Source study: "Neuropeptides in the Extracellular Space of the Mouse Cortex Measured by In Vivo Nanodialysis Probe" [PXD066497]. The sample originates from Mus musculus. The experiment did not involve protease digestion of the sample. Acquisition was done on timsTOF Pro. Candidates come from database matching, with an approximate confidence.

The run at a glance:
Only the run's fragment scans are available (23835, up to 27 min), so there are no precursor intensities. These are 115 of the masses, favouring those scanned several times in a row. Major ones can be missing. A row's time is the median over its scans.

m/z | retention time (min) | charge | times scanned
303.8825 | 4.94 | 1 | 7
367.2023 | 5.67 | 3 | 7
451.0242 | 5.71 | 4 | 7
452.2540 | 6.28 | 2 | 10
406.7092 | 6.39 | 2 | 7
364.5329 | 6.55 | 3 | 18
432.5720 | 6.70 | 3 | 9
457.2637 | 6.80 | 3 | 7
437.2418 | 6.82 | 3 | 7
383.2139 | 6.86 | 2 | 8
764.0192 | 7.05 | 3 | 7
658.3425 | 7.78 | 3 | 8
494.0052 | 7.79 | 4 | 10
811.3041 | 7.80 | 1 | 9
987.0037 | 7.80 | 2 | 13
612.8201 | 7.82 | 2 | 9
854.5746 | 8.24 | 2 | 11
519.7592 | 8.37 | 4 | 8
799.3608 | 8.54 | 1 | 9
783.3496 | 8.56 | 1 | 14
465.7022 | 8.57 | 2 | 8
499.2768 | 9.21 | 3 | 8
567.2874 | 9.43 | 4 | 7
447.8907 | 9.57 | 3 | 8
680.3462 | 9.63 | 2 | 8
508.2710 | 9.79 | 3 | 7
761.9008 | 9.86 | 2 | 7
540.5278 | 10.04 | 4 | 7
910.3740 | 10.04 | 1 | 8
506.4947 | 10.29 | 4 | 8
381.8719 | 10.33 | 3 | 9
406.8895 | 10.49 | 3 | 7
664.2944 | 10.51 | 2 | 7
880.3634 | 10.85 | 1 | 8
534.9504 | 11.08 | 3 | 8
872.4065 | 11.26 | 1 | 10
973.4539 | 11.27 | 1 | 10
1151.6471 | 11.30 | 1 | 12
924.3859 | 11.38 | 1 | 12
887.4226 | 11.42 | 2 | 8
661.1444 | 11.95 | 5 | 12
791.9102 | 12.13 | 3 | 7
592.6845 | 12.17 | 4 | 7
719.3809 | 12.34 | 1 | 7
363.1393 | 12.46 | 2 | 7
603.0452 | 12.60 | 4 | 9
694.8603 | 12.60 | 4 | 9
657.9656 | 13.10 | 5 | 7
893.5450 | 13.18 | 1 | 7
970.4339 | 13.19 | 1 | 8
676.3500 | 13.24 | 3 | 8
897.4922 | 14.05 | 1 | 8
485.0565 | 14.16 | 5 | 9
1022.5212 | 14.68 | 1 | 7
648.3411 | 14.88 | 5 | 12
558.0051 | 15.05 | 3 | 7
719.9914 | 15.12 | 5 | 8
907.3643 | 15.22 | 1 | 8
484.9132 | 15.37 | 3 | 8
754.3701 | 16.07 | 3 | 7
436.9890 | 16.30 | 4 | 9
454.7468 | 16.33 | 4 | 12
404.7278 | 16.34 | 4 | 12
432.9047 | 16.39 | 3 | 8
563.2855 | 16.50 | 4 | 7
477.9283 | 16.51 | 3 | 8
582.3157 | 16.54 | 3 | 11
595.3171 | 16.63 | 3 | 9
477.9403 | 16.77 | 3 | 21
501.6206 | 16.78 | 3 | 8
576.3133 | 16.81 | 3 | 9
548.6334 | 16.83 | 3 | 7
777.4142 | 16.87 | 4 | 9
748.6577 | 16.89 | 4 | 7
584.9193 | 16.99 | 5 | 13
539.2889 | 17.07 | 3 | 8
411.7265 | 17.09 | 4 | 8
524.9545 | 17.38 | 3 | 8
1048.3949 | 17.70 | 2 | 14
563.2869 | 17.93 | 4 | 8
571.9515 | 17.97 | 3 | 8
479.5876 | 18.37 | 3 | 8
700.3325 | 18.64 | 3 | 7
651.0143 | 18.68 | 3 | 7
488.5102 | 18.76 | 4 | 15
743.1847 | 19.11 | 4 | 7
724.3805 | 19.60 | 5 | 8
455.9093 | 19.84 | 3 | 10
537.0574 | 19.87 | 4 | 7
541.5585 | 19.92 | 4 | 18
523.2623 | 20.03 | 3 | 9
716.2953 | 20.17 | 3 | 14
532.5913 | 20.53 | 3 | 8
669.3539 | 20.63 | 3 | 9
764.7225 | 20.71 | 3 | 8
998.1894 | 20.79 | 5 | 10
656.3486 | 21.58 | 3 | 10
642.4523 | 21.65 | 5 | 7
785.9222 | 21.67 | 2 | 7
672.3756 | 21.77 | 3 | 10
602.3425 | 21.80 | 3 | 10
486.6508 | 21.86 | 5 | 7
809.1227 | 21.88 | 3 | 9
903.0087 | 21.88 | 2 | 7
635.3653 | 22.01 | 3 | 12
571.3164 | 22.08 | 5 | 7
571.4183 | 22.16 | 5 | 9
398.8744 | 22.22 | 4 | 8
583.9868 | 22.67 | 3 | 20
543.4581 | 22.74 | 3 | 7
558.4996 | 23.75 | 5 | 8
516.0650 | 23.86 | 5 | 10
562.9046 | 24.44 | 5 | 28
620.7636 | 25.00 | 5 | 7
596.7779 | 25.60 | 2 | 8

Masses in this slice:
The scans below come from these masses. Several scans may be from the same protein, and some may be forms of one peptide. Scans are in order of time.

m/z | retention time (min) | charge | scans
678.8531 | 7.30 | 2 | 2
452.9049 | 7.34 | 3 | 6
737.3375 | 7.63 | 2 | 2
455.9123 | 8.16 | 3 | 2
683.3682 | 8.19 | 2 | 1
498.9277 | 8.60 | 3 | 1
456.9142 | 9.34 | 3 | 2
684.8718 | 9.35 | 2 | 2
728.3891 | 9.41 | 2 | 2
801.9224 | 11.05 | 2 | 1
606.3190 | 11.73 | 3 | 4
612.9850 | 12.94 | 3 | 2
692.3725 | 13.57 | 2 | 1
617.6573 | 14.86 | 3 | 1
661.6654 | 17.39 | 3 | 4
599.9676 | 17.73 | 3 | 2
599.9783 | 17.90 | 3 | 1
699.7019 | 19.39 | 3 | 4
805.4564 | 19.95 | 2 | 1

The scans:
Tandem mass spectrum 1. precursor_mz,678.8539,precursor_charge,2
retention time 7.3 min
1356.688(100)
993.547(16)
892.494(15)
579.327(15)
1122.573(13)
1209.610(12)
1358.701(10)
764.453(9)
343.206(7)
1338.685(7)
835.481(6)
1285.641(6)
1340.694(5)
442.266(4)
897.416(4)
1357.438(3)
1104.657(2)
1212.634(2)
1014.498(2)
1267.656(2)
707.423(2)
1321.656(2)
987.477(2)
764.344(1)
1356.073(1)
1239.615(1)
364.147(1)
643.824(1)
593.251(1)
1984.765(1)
Peptide candidates:
1. FSETGAGKHVPRA	almost certain
Protein: Tubulin alpha-1A chain (Tuba1a, P68369) (or a close relative)
Fragment ions:
* 343.206 = y3
* 364.147 = b3
* 442.266 = y4
* 579.327 = y5
* 593.251 = b6
* 707.423 = y6
* 764.453 = y7
* 835.481 = y8
* 892.494 = y9
* 897.416 = b9-H2O
* 993.547 = y10
* 1014.498 = b10
* 1122.573 = y11
* 1209.610 = y12
* 1267.656 = b12
* 1356.688 = prec

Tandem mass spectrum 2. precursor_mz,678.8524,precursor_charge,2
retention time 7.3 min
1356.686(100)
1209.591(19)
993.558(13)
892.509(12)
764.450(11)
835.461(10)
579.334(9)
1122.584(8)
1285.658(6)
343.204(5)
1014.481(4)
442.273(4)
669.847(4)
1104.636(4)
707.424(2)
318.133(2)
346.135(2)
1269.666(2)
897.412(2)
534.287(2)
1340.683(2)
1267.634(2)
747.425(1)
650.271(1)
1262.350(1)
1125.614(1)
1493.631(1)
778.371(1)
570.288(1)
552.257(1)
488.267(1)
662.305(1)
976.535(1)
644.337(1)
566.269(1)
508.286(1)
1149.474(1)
Same precursor as scan 1 and at about the same time. Recurring here: scan 1's y3, y4, y5, y6, y7, y9, y10 and y11.
Peptide candidates:
1. FSETGAGKHVPRA	almost certain
Protein: Tubulin alpha-1A chain (Tuba1a, P68369) (or a close relative)
Fragment ions:
* 343.204 = y3
* 346.135 = b3-H2O
* 442.273 = y4
* 488.267 = y10-H2O 2+
* 579.334 = y5
* 650.271 = b7
* 669.847 = prec-H2O 2+
* 707.424 = y6
* 747.425 = y7-NH3
* 764.450 = y7
* 778.371 = b8
* 892.509 = y9
* 897.412 = b9-H2O
* 976.535 = y10-NH3
* 993.558 = y10
* 1014.481 = b10
* 1122.584 = y11
* 1267.634 = b12
* 1356.686 = prec

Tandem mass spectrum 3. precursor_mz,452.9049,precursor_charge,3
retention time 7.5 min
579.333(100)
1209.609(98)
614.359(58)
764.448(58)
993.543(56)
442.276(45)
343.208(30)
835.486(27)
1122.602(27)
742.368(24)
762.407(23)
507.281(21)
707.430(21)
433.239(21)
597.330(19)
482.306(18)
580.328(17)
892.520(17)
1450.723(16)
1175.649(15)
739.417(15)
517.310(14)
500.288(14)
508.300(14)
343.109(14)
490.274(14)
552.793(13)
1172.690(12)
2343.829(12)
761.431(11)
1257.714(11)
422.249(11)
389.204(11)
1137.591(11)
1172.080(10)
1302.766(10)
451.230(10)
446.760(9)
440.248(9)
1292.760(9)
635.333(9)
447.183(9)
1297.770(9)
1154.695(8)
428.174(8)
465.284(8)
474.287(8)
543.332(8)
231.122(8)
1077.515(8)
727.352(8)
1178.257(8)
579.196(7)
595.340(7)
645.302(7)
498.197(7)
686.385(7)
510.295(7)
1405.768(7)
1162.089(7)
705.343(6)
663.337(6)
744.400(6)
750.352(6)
Same neutral mass as scan 1, at another charge and at about the same time. Shared peaks include that scan's y3, y4, y5, y6, y7, y8 and y10.
Peptide candidates:
1. FSETGAGKHVPRA	almost certain
Protein: Tubulin alpha-1A chain (Tuba1a, P68369) (or a close relative)
Fragment ions:
* 343.208 = y3
* 422.249 = int(GKHV)
* 442.276 = y4
* 446.760 = y9 2+
* 447.183 = b4-H2O
* 552.793 = y11-H2O 2+
* 579.333 = y5
* 707.430 = y6
* 764.448 = y7
* 835.486 = y8
* 892.520 = y9
* 993.543 = y10
* 1122.602 = y11

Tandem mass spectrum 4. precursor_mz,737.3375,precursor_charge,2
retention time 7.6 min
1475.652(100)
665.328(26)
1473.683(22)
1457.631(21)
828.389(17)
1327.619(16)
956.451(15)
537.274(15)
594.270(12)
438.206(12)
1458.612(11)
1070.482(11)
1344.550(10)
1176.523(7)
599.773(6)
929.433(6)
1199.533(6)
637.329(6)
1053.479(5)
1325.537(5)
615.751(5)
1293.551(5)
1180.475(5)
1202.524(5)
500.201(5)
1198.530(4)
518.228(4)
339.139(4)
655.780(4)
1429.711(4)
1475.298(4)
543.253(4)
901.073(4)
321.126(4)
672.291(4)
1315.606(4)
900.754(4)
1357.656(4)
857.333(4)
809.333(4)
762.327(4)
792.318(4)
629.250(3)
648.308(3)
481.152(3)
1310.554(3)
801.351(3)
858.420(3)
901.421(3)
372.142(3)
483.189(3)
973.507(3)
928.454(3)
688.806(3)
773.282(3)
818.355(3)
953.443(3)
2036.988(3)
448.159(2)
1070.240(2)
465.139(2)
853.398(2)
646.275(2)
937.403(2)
Peptide candidates:
1. NSHVVGAYQNQEQ	almost certain
Protein: [Pyruvate dehydrogenase [acetyl-transferring]]-phosphatase 1, mitochondrial (Pdp1, Q3UV70)
Fragment ions:
* 321.126 = b3-H2O
* 339.139 = b3
* 438.206 = b4
* 500.201 = y4-H2O
* 518.228 = y4
* 537.274 = b5
* 599.773 = b11 2+
* 629.250 = y5-NH3
* 646.275 = y5
* 648.308 = b7-NH3
* 655.780 = b12-NH3 2+
* 665.328 = b7
* 792.318 = y6-NH3
* 809.333 = y6
* 828.389 = b8
* 928.454 = a9
* 937.403 = y8
* 956.451 = b9
* 1053.479 = b10-NH3
* 1070.482 = b10
* 1198.530 = b11
* 1199.533 = b11 isotope
* 1310.554 = b12-NH3
* 1327.619 = b12

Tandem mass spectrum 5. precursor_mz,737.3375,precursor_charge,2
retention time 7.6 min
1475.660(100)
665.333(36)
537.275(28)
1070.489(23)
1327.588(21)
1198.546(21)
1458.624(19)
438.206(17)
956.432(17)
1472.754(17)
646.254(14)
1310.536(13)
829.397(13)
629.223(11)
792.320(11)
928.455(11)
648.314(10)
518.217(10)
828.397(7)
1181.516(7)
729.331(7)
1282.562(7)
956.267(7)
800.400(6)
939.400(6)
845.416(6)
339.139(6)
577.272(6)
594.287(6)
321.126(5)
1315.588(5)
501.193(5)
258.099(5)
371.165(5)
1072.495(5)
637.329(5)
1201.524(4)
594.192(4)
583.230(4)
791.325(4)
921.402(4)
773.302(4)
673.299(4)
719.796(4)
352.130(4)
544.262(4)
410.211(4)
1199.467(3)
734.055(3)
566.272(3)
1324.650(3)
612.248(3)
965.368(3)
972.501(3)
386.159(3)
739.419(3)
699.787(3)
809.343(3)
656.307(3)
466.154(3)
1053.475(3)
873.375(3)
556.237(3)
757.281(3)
The same precursor as scan 4 and at about the same time. The peaks in common include scan 4's b4, b5, b7, b8, b10, b11, y4 and y6.
Peptide candidates:
1. NSHVVGAYQNQEQ	almost certain
Protein: [Pyruvate dehydrogenase [acetyl-transferring]]-phosphatase 1, mitochondrial (Pdp1, Q3UV70)
Fragment ions:
* 321.126 = b3-H2O
* 339.139 = b3
* 371.165 = int(QNQ)
* 386.159 = y3-H2O
* 410.211 = a4
* 438.206 = b4
* 501.193 = y4-NH3
* 518.217 = y4
* 537.275 = b5
* 577.272 = b6-NH3
* 594.287 = b6
* 648.314 = b7-NH3
* 665.333 = b7
* 791.325 = y6-H2O
* 792.320 = y6-NH3
* 800.400 = a8
* 809.343 = y6
* 828.397 = b8
* 1053.475 = b10-NH3
* 1070.489 = b10
* 1181.516 = b11-NH3
* 1198.546 = b11
* 1327.588 = b12

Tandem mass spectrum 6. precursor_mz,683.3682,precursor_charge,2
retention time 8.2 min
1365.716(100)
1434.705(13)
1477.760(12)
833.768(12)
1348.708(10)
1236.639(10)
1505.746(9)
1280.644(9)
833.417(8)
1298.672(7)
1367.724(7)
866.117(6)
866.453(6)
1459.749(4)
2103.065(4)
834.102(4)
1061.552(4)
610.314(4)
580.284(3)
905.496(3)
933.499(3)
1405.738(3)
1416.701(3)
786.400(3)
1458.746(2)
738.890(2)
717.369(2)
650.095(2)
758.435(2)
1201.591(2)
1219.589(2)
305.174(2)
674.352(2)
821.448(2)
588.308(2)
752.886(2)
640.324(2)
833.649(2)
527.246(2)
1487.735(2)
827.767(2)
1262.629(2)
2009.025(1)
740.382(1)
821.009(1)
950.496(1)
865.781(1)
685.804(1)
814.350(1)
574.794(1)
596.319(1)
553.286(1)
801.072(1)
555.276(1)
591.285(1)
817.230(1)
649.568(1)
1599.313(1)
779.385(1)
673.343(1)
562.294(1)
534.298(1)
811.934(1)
Peptide candidates:
1. EMRKAGIFQSAK	highly likely
Protein: Cytochrome c oxidase subunit 6C (Cox6c, Q9CPQ1)
Fragment ions:
* 562.294 = y5-H2O
* 574.794 = b10 2+
* 610.314 = b11 2+
* 673.343 = b6
* 821.448 = y8
* 905.496 = a8
* 933.499 = b8
* 1061.552 = b9

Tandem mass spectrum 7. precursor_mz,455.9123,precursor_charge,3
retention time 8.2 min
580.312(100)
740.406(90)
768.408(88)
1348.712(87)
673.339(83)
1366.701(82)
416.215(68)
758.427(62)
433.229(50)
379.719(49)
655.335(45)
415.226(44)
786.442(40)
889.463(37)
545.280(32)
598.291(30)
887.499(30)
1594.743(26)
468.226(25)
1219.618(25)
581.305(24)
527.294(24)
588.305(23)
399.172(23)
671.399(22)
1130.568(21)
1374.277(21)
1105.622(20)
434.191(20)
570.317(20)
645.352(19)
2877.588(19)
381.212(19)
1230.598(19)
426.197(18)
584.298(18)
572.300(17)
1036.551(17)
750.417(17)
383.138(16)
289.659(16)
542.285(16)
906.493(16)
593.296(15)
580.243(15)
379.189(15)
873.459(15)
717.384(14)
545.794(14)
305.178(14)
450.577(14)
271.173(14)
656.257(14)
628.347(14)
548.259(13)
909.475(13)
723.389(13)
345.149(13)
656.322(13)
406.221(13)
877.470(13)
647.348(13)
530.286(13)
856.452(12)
Peptide candidates:
1. EMRKAGIFQSAK	almost certain
Protein: Cytochrome c oxidase subunit 6C (Cox6c, Q9CPQ1)
Fragment ions:
* 305.178 = y3
* 399.172 = b3-H2O
* 415.226 = y4-H2O
* 416.215 = y4-NH3
* 545.280 = b4
* 580.312 = y5
* 655.335 = b6-H2O
* 656.322 = b6-NH3
* 673.339 = b6
* 750.417 = y7
* 758.427 = a7
* 768.408 = b7-H2O
* 786.442 = b7
* 1105.622 = y10
* 1130.568 = b10-H2O
* 1219.618 = b11

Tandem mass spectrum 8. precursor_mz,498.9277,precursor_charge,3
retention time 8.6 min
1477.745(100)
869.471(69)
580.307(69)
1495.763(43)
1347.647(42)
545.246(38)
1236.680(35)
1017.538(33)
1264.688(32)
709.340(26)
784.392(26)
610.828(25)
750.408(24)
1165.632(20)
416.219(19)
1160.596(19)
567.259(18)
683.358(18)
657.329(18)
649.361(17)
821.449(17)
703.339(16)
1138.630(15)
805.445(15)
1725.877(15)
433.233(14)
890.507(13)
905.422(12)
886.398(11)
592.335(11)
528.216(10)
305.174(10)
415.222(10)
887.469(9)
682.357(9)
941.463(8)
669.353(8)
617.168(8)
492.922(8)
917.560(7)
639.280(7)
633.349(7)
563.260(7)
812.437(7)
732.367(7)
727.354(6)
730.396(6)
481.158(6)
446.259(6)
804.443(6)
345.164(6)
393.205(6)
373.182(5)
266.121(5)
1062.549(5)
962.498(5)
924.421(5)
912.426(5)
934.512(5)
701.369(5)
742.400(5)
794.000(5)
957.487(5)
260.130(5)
Compared with scan 7, the neutral mass is about 129.05 Da heavier. Shared peaks include that scan's y3, y5 and y7.
Peptide candidates:
1. EEMRKAGIFQSAK	almost certain
Protein: Cytochrome c oxidase subunit 6C (Cox6c, Q9CPQ1)
Fragment ions:
* 305.174 = y3
* 373.182 = b6 2+
* 415.222 = y4-H2O
* 416.219 = y4-NH3
* 433.233 = y4
* 492.922 = prec-H2O 3+
* 528.216 = b4-H2O
* 580.307 = y5
* 683.358 = y12 2+
* 727.354 = b6-H2O
* 750.408 = y7
* 784.392 = b7-H2O
* 821.449 = y8
* 1062.549 = b9
* 1236.680 = y11

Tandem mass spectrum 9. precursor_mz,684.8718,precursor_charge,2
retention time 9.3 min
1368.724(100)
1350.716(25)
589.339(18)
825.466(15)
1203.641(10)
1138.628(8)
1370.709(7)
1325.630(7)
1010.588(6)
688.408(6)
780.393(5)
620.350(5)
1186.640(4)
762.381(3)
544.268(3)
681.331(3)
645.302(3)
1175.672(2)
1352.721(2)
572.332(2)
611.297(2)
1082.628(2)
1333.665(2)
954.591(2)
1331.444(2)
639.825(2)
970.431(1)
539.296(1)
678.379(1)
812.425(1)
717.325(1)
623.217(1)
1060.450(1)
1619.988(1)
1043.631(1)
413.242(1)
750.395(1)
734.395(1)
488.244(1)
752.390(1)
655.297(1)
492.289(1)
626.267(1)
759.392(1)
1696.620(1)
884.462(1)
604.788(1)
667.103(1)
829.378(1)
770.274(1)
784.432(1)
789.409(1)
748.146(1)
Peptide candidates:
1. ETGAGKHVPRAVF	almost certain
Protein: Tubulin alpha-1A chain (Tuba1a, P68369) (or a close relative)
Fragment ions:
* 413.242 = y7 2+
* 492.289 = y4
* 544.268 = b6
* 589.339 = y5
* 620.350 = y12 2+
* 681.331 = b7
* 688.408 = y6
* 762.381 = b8-H2O
* 780.393 = b8
* 825.466 = y7
* 1010.588 = y9
* 1138.628 = y11
* 1186.640 = b12-NH3
* 1203.641 = b12
* 1368.724 = prec

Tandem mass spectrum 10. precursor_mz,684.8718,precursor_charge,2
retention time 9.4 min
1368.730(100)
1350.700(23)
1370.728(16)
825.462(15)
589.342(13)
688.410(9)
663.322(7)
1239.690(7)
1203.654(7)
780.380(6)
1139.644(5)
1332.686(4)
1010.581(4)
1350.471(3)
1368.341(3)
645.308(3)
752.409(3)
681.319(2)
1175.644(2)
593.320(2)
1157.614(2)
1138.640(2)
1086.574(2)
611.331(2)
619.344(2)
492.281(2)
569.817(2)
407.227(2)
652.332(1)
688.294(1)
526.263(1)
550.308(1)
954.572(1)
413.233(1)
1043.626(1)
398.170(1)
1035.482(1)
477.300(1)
The same precursor as scan 9 and at about the same time. The peaks in common include scan 9's b12, y4, y5, y6, y7, y7 2+, y9 and y11.
Peptide candidates:
1. ETGAGKHVPRAVF	almost certain
Protein: Tubulin alpha-1A chain (Tuba1a, P68369) (or a close relative)
Fragment ions:
* 398.170 = b5-H2O
* 413.233 = y7 2+
* 492.281 = y4
* 526.263 = b6-H2O
* 569.817 = y11 2+
* 589.342 = y5
* 593.320 = b12-H2O 2+
* 611.331 = y12-H2O 2+
* 663.322 = b7-H2O
* 681.319 = b7
* 688.410 = y6
* 780.380 = b8
* 825.462 = y7
* 1010.581 = y9
* 1086.574 = b11-H2O
* 1138.640 = y11
* 1203.654 = b12
* 1239.690 = y12
* 1368.730 = prec

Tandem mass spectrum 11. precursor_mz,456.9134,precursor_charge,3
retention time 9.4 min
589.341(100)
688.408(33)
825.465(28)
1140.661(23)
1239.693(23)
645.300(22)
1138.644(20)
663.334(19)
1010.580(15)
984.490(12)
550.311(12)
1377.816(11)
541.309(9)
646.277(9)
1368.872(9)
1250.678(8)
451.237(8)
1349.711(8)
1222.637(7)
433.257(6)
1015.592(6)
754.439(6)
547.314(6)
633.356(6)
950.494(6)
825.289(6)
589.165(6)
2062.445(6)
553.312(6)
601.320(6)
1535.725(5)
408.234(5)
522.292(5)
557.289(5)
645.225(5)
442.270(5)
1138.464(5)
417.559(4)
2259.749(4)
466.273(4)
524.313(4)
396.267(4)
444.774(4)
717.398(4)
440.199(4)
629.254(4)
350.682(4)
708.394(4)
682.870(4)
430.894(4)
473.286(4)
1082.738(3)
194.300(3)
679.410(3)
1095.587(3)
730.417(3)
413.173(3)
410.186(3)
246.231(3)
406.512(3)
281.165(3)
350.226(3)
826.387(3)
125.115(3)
Same neutral mass as scan 9, in a different charge state and at about the same time. The peaks in common include that scan's y5, y6, y7, y9 and y11.
Peptide candidates:
1. ETGAGKHVPRAVF	almost certain
Protein: Tubulin alpha-1A chain (Tuba1a, P68369) (or a close relative)
Fragment ions:
* 451.237 = prec-NH3 3+
* 541.309 = y10 2+
* 589.341 = y5
* 688.408 = y6
* 825.465 = y7
* 1010.580 = y9
* 1138.644 = y11
* 1239.693 = y12

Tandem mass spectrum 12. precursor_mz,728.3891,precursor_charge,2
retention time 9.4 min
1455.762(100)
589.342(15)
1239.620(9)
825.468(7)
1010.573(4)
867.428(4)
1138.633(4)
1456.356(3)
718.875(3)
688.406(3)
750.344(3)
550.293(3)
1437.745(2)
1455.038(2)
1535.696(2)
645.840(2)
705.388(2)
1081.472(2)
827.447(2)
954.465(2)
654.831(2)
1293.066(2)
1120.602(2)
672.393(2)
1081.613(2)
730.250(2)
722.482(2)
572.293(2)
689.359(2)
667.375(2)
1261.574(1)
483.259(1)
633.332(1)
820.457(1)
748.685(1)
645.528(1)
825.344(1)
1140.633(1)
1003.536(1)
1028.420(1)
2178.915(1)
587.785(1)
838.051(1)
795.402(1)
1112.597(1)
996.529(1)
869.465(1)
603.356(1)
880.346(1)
Against scan 9, the neutral mass is about 87.03 Da heavier. The peaks in common include that scan's y5, y6, y7, y9 and y11. Shifted by that mass: scan 9's b8 to 867.428 (b9 here).
Peptide candidates:
1. SETGAGKHVPRAVF	almost certain
Protein: Tubulin alpha-1A chain (Tuba1a, P68369) (or a close relative)
Fragment ions:
* 587.785 = b12-NH3 2+
* 589.342 = y5
* 645.840 = b13 2+
* 688.406 = y6
* 750.344 = b8-H2O
* 825.468 = y7
* 867.428 = b9
* 1010.573 = y9
* 1081.613 = y10
* 1120.602 = b11
* 1138.633 = y11
* 1455.762 = prec

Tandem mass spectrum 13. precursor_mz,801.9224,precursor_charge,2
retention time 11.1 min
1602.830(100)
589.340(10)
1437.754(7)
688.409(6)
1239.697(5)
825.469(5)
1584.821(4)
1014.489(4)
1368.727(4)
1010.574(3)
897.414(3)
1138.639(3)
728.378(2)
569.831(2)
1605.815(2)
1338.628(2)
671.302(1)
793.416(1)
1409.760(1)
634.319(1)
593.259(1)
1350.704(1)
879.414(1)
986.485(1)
Against scan 12, the neutral mass is about 147.07 Da heavier. The peaks in common include that scan's y5, y6, y7, y9 and y11. Moved by the same mass: scan 12's b9 to 1014.489 (b10 here).
Peptide candidates:
1. FSETGAGKHVPRAVF	almost certain
Protein: Tubulin alpha-1A chain (Tuba1a, P68369) (or a close relative)
Fragment ions:
* 569.831 = y11 2+
* 589.340 = y5
* 593.259 = b6
* 634.319 = b12 2+
* 688.409 = y6
* 728.378 = y14 2+
* 793.416 = prec-NH3 2+
* 825.469 = y7
* 897.414 = b9-H2O
* 1010.574 = y9
* 1014.489 = b10
* 1138.639 = y11
* 1239.697 = y12
* 1350.704 = y13-H2O
* 1368.727 = y13
* 1409.760 = a14
* 1437.754 = b14
* 1602.830 = prec

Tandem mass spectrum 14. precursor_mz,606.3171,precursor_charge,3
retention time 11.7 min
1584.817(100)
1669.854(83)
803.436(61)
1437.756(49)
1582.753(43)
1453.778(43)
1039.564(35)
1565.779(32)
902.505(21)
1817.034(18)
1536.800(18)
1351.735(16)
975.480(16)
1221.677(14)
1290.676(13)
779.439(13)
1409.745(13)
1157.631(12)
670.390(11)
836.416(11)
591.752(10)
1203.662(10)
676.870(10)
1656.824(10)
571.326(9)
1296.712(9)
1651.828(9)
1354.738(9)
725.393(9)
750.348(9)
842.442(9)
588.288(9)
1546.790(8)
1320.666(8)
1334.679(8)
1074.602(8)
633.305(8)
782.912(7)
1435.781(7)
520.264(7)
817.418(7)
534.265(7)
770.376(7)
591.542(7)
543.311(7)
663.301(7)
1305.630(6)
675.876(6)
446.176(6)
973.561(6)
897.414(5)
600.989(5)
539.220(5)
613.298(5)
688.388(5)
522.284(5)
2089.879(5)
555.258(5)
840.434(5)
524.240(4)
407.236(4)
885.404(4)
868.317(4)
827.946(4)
Compared with scan 13, the neutral mass is about 214.10 Da heavier. Shared peaks include scan 13's b14. Moved by the same mass, divided by the ion's charge: scan 13's y5 to 803.436 (y7 here), y6 to 902.505 (y8 here), y7 to 1039.564 (y9 here), y11 2+ to 676.870 (y13 2+ here), y12 to 1453.778 (y14 here).
Peptide candidates:
1. FSETGAGKHVPRAVFVD	almost certain
Protein: Tubulin alpha-1A chain (Tuba1a, P68369) (or a close relative)
Fragment ions:
* 676.870 = y13 2+
* 782.912 = y15-H2O 2+
* 803.436 = y7
* 842.442 = b16 2+
* 897.414 = b9-H2O
* 902.505 = y8
* 1039.564 = y9
* 1320.666 = b13-H2O
* 1435.781 = y14-H2O
* 1437.756 = b14
* 1453.778 = y14
* 1565.779 = y15-NH3
* 1584.817 = b15
* 1651.828 = y16-H2O
* 1669.854 = y16

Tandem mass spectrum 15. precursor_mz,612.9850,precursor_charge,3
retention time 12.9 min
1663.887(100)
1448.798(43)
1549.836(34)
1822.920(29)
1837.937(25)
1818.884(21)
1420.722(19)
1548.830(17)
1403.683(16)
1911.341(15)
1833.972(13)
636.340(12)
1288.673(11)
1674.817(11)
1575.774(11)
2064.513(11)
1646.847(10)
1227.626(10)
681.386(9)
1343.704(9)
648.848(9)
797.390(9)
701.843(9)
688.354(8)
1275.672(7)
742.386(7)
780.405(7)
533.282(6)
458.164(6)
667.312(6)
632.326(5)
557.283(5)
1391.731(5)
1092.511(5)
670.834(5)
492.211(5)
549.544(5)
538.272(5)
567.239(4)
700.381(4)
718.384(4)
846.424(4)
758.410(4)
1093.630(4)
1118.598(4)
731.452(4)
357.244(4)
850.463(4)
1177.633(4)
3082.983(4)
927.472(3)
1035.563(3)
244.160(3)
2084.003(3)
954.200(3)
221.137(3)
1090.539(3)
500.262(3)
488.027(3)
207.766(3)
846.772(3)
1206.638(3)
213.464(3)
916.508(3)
Peptide candidates:
1. [+42.0106]-MNTSFTRKSHTFLPK	almost certain
Protein: 2',3'-cyclic-nucleotide 3'-phosphodiesterase (Cnp, P16330)
Fragment ions:
* 244.160 = y2
* 357.244 = y3
* 458.164 = b4-H2O
* 667.312 = b11 2+
* 681.386 = y11 2+
* 797.390 = b13 2+
* 1448.798 = y12
* 1549.836 = y13
* 1575.774 = b13-H2O
* 1646.847 = y14-NH3
* 1663.887 = y14

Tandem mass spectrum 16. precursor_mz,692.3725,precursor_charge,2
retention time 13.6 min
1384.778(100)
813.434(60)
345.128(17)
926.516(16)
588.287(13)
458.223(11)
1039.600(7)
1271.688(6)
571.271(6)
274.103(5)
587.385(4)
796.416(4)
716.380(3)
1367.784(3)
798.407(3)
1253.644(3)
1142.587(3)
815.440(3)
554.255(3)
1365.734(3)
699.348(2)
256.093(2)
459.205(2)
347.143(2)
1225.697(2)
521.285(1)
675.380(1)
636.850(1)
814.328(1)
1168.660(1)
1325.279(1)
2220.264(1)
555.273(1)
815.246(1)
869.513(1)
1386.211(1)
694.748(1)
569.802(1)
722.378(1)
Peptide candidates:
1. [+42.0106]-SSGALLPKPQMRG	almost certain
Protein: Cytochrome c oxidase subunit 6C (Cox6c, Q9CPQ1)
Fragment ions:
* 256.093 = b3-H2O
* 274.103 = b3
* 458.223 = b5
* 588.287 = y5
* 716.380 = y6
* 813.434 = y7
* 926.516 = y8
* 1039.600 = y9

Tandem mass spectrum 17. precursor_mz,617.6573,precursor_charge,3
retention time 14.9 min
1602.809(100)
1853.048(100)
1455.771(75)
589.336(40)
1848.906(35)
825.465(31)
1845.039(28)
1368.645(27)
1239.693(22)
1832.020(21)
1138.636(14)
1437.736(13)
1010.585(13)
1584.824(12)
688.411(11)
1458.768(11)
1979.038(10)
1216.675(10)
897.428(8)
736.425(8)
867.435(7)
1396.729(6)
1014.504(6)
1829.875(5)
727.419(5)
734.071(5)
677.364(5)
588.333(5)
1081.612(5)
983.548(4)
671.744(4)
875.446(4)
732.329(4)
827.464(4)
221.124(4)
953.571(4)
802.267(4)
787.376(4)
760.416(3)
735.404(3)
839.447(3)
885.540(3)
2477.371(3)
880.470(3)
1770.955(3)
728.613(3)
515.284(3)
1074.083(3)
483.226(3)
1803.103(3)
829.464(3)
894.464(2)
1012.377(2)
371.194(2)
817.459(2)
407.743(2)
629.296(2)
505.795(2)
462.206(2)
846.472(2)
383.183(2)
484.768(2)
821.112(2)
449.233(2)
Relative to scan 13, the neutral mass is about 248.12 Da heavier. The peaks in common include that scan's y5, y6, y7, y9, y11 and y12.
Peptide candidates:
1. TFFSETGAGKHVPRAVF	almost certain
Protein: Tubulin alpha-1A chain (Tuba1a, P68369) (or a close relative)
Fragment ions:
* 221.124 = a2
* 483.226 = b4
* 505.795 = y9 2+
* 589.336 = y5
* 688.411 = y6
* 825.465 = y7
* 875.446 = y16 2+
* 953.571 = y8
* 1010.585 = y9
* 1081.612 = y10
* 1138.636 = y11
* 1239.693 = y12
* 1437.736 = y14-H2O
* 1455.771 = y14
* 1584.824 = y15-H2O
* 1602.809 = y15

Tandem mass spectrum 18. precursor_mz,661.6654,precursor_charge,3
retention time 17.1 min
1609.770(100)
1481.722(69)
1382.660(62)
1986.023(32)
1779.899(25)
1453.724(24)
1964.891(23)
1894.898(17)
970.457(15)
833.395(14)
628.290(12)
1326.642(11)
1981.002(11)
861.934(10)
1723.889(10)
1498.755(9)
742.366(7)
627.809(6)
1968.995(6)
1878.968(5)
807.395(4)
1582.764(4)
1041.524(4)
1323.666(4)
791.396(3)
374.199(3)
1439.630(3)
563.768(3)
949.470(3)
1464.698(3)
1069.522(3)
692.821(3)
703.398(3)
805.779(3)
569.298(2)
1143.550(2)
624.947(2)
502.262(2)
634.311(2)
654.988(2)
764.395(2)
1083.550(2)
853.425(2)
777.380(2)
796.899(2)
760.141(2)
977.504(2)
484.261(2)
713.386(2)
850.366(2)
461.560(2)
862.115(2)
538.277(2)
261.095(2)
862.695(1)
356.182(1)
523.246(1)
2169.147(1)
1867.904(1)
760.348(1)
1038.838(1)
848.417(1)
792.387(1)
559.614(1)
Peptide candidates:
1. MRECISIHVGQAGVQIGNA	almost certain
Protein: Tubulin alpha-1A chain (Tuba1a, P68369) (or a close relative)
Fragment ions:
* 374.199 = y4
* 502.262 = y5
* 563.768 = b10 2+
* 627.809 = b11 2+
* 796.899 = b15-NH3 2+
* 833.395 = b7
* 848.417 = y17 2+
* 853.425 = b16-NH3 2+
* 861.934 = b16 2+
* 970.457 = b8
* 1041.524 = a9
* 1069.522 = b9
* 1382.660 = b13
* 1453.724 = a14
* 1464.698 = b14-NH3
* 1481.722 = b14
* 1609.770 = b15
* 1779.899 = b17

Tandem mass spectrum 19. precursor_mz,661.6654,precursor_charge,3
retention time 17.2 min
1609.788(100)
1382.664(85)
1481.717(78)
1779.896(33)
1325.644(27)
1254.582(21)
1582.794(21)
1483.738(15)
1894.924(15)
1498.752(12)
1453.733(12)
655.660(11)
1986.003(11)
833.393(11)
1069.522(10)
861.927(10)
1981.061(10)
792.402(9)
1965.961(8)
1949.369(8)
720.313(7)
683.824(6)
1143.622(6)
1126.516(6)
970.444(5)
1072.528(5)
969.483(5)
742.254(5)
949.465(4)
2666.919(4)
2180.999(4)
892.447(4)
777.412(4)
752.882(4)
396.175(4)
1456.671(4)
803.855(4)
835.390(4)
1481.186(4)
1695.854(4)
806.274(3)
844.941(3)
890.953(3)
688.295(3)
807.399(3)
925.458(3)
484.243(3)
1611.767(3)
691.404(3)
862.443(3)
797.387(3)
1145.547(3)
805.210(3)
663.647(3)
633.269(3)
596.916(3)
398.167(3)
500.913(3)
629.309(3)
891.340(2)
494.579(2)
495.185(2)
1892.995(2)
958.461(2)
The same precursor as scan 18 and at about the same time. Shared peaks include that scan's b7, b8, b9, b13, b14, b15, b16 2+ and b17.
Peptide candidates:
1. MRECISIHVGQAGVQIGNA	almost certain
Protein: Tubulin alpha-1A chain (Tuba1a, P68369) (or a close relative)
Fragment ions:
* 633.269 = b5
* 655.660 = prec-H2O 3+
* 720.313 = b6
* 833.393 = b7
* 861.927 = b16 2+
* 970.444 = b8
* 1069.522 = b9
* 1254.582 = b11
* 1325.644 = b12
* 1382.664 = b13
* 1453.733 = a14
* 1481.717 = b14
* 1609.788 = b15
* 1695.854 = y17
* 1779.896 = b17

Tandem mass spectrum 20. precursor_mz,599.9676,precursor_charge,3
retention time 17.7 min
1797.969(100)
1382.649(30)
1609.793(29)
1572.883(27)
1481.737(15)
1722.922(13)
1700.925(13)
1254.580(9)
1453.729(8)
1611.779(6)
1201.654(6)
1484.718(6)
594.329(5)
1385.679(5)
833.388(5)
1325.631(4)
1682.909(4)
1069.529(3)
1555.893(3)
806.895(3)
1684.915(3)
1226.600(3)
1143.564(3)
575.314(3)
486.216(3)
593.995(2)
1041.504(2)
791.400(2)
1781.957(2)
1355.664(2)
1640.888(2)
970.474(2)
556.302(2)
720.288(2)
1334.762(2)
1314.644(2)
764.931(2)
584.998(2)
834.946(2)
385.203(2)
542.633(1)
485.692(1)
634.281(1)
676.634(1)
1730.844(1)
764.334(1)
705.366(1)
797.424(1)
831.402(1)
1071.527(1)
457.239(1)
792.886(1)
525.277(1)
Relative to scan 18, this peptide measures about 185.09 Da lighter. Shared peaks include scan 18's b7, b8, b9, b13, b14 and b15.
Peptide candidates:
1. MRECISIHVGQAGVQIG	more likely than not
Protein: Tubulin alpha-1A chain (Tuba1a, P68369) (or a close relative), if the peptide is right
Fragment ions:
* 833.388 = b7
* 970.474 = b8
* 1069.529 = b9
* 1325.631 = b12
* 1382.649 = b13
* 1481.737 = b14
* 1609.793 = b15

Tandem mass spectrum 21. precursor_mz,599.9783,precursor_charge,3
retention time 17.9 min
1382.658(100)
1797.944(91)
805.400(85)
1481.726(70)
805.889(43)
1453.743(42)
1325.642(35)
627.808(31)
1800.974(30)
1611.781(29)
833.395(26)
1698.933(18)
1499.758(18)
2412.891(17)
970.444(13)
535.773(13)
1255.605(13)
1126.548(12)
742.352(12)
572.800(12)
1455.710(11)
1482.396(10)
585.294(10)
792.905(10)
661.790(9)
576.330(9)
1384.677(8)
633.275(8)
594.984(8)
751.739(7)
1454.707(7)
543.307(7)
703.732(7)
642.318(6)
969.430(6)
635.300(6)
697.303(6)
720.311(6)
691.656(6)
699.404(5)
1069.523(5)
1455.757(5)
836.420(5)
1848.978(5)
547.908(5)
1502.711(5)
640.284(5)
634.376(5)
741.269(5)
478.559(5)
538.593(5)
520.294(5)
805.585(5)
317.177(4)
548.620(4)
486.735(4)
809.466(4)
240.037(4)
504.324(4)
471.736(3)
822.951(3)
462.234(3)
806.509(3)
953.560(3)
Compared with scan 18, this peptide measures about 185.06 Da lighter. Recurring here: scan 18's b7, b8, b9, b11 2+, b13 and b14.
Peptide candidates:
1. MRECISIHVGQAGVQIG	highly likely
Protein: Tubulin alpha-1A chain (Tuba1a, P68369) (or a close relative)
Fragment ions:
* 317.177 = y3
* 627.808 = b11 2+
* 633.275 = b5
* 720.311 = b6
* 805.400 = b15 2+
* 833.395 = b7
* 970.444 = b8
* 1069.523 = b9
* 1126.548 = b10
* 1325.642 = b12
* 1382.658 = b13
* 1481.726 = b14

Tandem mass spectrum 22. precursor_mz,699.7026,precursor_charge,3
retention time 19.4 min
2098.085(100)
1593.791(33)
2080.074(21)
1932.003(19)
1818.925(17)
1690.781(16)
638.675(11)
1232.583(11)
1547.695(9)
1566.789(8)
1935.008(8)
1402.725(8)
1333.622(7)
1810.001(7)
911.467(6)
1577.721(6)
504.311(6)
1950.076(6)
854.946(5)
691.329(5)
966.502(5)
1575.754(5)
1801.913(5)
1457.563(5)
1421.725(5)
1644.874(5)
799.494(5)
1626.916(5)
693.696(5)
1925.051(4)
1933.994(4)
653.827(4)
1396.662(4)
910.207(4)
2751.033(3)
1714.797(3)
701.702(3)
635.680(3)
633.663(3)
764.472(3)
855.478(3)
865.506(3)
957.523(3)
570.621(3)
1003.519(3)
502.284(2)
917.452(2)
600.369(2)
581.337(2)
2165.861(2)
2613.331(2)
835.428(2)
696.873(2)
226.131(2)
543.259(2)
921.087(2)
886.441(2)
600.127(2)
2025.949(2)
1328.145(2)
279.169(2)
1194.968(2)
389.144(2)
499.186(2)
Peptide candidates:
1. [+42.0106]-MNTSFTRKSHTFLPKLF	highly likely
Protein: 2',3'-cyclic-nucleotide 3'-phosphodiesterase (Cnp, P16330)
Fragment ions:
* 279.169 = y2
* 389.144 = b3
* 504.311 = y4
* 600.369 = y5-NH3
* 693.696 = prec-H2O 3+
* 764.472 = y6
* 865.506 = y7
* 957.523 = b16-H2O 2+
* 966.502 = b16 2+
* 1232.583 = b10
* 1333.622 = b11
* 1575.754 = b13-H2O
* 1593.791 = b13
* 1801.913 = b15-NH3
* 1810.001 = y15
* 1818.925 = b15
* 1932.003 = b16

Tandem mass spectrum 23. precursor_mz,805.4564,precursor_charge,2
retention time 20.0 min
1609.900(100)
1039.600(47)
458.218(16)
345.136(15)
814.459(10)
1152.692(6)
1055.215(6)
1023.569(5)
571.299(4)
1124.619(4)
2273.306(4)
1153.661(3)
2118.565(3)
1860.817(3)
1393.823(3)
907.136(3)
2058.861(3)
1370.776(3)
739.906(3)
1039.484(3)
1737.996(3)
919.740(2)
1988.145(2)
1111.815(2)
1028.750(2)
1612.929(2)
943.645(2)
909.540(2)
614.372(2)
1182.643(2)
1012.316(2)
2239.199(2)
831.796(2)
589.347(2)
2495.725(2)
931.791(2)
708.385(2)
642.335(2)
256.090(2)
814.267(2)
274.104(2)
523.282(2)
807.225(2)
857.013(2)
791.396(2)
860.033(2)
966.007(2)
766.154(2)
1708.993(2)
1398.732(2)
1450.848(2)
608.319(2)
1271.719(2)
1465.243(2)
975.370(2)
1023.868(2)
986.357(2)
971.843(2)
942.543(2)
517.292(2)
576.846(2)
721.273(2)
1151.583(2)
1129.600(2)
Compared with scan 16, the neutral mass is about 226.17 Da heavier. Recurring here: that scan's b3 and b5. Moved by the same mass: that scan's y5 to 814.459 (y7 here), y6 to 942.543 (y8 here), y7 to 1039.600 (y9 here), y8 to 1152.692 (y10 here).
Peptide candidates:
1. [+42.0106]-SSGALLPKPQMRGLL	almost certain
Protein: Cytochrome c oxidase subunit 6C (Cox6c, Q9CPQ1)
Fragment ions:
* 256.090 = b3-H2O
* 274.104 = b3
* 345.136 = b4
* 458.218 = b5
* 571.299 = b6
* 576.846 = y10 2+
* 589.347 = y5
* 739.906 = b14 2+
* 814.459 = y7
* 942.543 = y8
* 1039.600 = y9
* 1152.692 = y10
* 1393.823 = y13
* 1609.900 = prec

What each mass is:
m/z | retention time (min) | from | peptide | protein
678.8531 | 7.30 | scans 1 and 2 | FSETGAGKHVPRA | Tuba1a (or a close relative)
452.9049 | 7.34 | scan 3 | FSETGAGKHVPRA | Tuba1a (or a close relative)
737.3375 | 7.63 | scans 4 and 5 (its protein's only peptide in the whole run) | NSHVVGAYQNQEQ | Pdp1 (rests on one peptide)
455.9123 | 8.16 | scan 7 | EMRKAGIFQSAK | Cox6c
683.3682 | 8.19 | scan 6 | EMRKAGIFQSAK | Cox6c
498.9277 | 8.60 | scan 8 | EEMRKAGIFQSAK | Cox6c
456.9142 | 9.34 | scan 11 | ETGAGKHVPRAVF | Tuba1a (or a close relative)
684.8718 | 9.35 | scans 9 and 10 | ETGAGKHVPRAVF | Tuba1a (or a close relative)
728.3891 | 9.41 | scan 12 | SETGAGKHVPRAVF | Tuba1a (or a close relative)
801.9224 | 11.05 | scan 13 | FSETGAGKHVPRAVF | Tuba1a (or a close relative)
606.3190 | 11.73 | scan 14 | FSETGAGKHVPRAVFVD | Tuba1a (or a close relative)
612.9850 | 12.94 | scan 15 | [+42.0106]-MNTSFTRKSHTFLPK | Cnp
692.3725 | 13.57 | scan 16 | [+42.0106]-SSGALLPKPQMRG | Cox6c
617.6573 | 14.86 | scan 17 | TFFSETGAGKHVPRAVF | Tuba1a (or a close relative)
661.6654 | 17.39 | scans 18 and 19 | MRECISIHVGQAGVQIGNA | Tuba1a (or a close relative)
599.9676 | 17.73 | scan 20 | MRECISIHVGQAGVQIG (uncertain) | Tuba1a (or a close relative), if the peptide is right
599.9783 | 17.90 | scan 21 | MRECISIHVGQAGVQIG | Tuba1a (or a close relative)
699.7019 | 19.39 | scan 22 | [+42.0106]-MNTSFTRKSHTFLPKLF | Cnp
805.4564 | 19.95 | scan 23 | [+42.0106]-SSGALLPKPQMRGLL | Cox6c

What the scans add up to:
- Scans 1, 2, 3, 9, 10, 11, 12, 13, 14, 17, 18, 19 and 21: 8 peptides of Tubulin alpha-1A chain (Tuba1a, P68369). These scans cover residues 1-19 and 51-69 of its 451 residues. Each could also come from a close relative. Scan 20 may belong here too.
- Scans 6, 7, 8, 16 and 23: 4 peptides of Cytochrome c oxidase subunit 6C (Cox6c, Q9CPQ1). These scans cover residues 2-16 and 64-76 of its 76 residues.
- Scans 15 and 22: 2 peptides of 2',3'-cyclic-nucleotide 3'-phosphodiesterase (Cnp, P16330). These scans cover residues 1-17 of its 420 residues.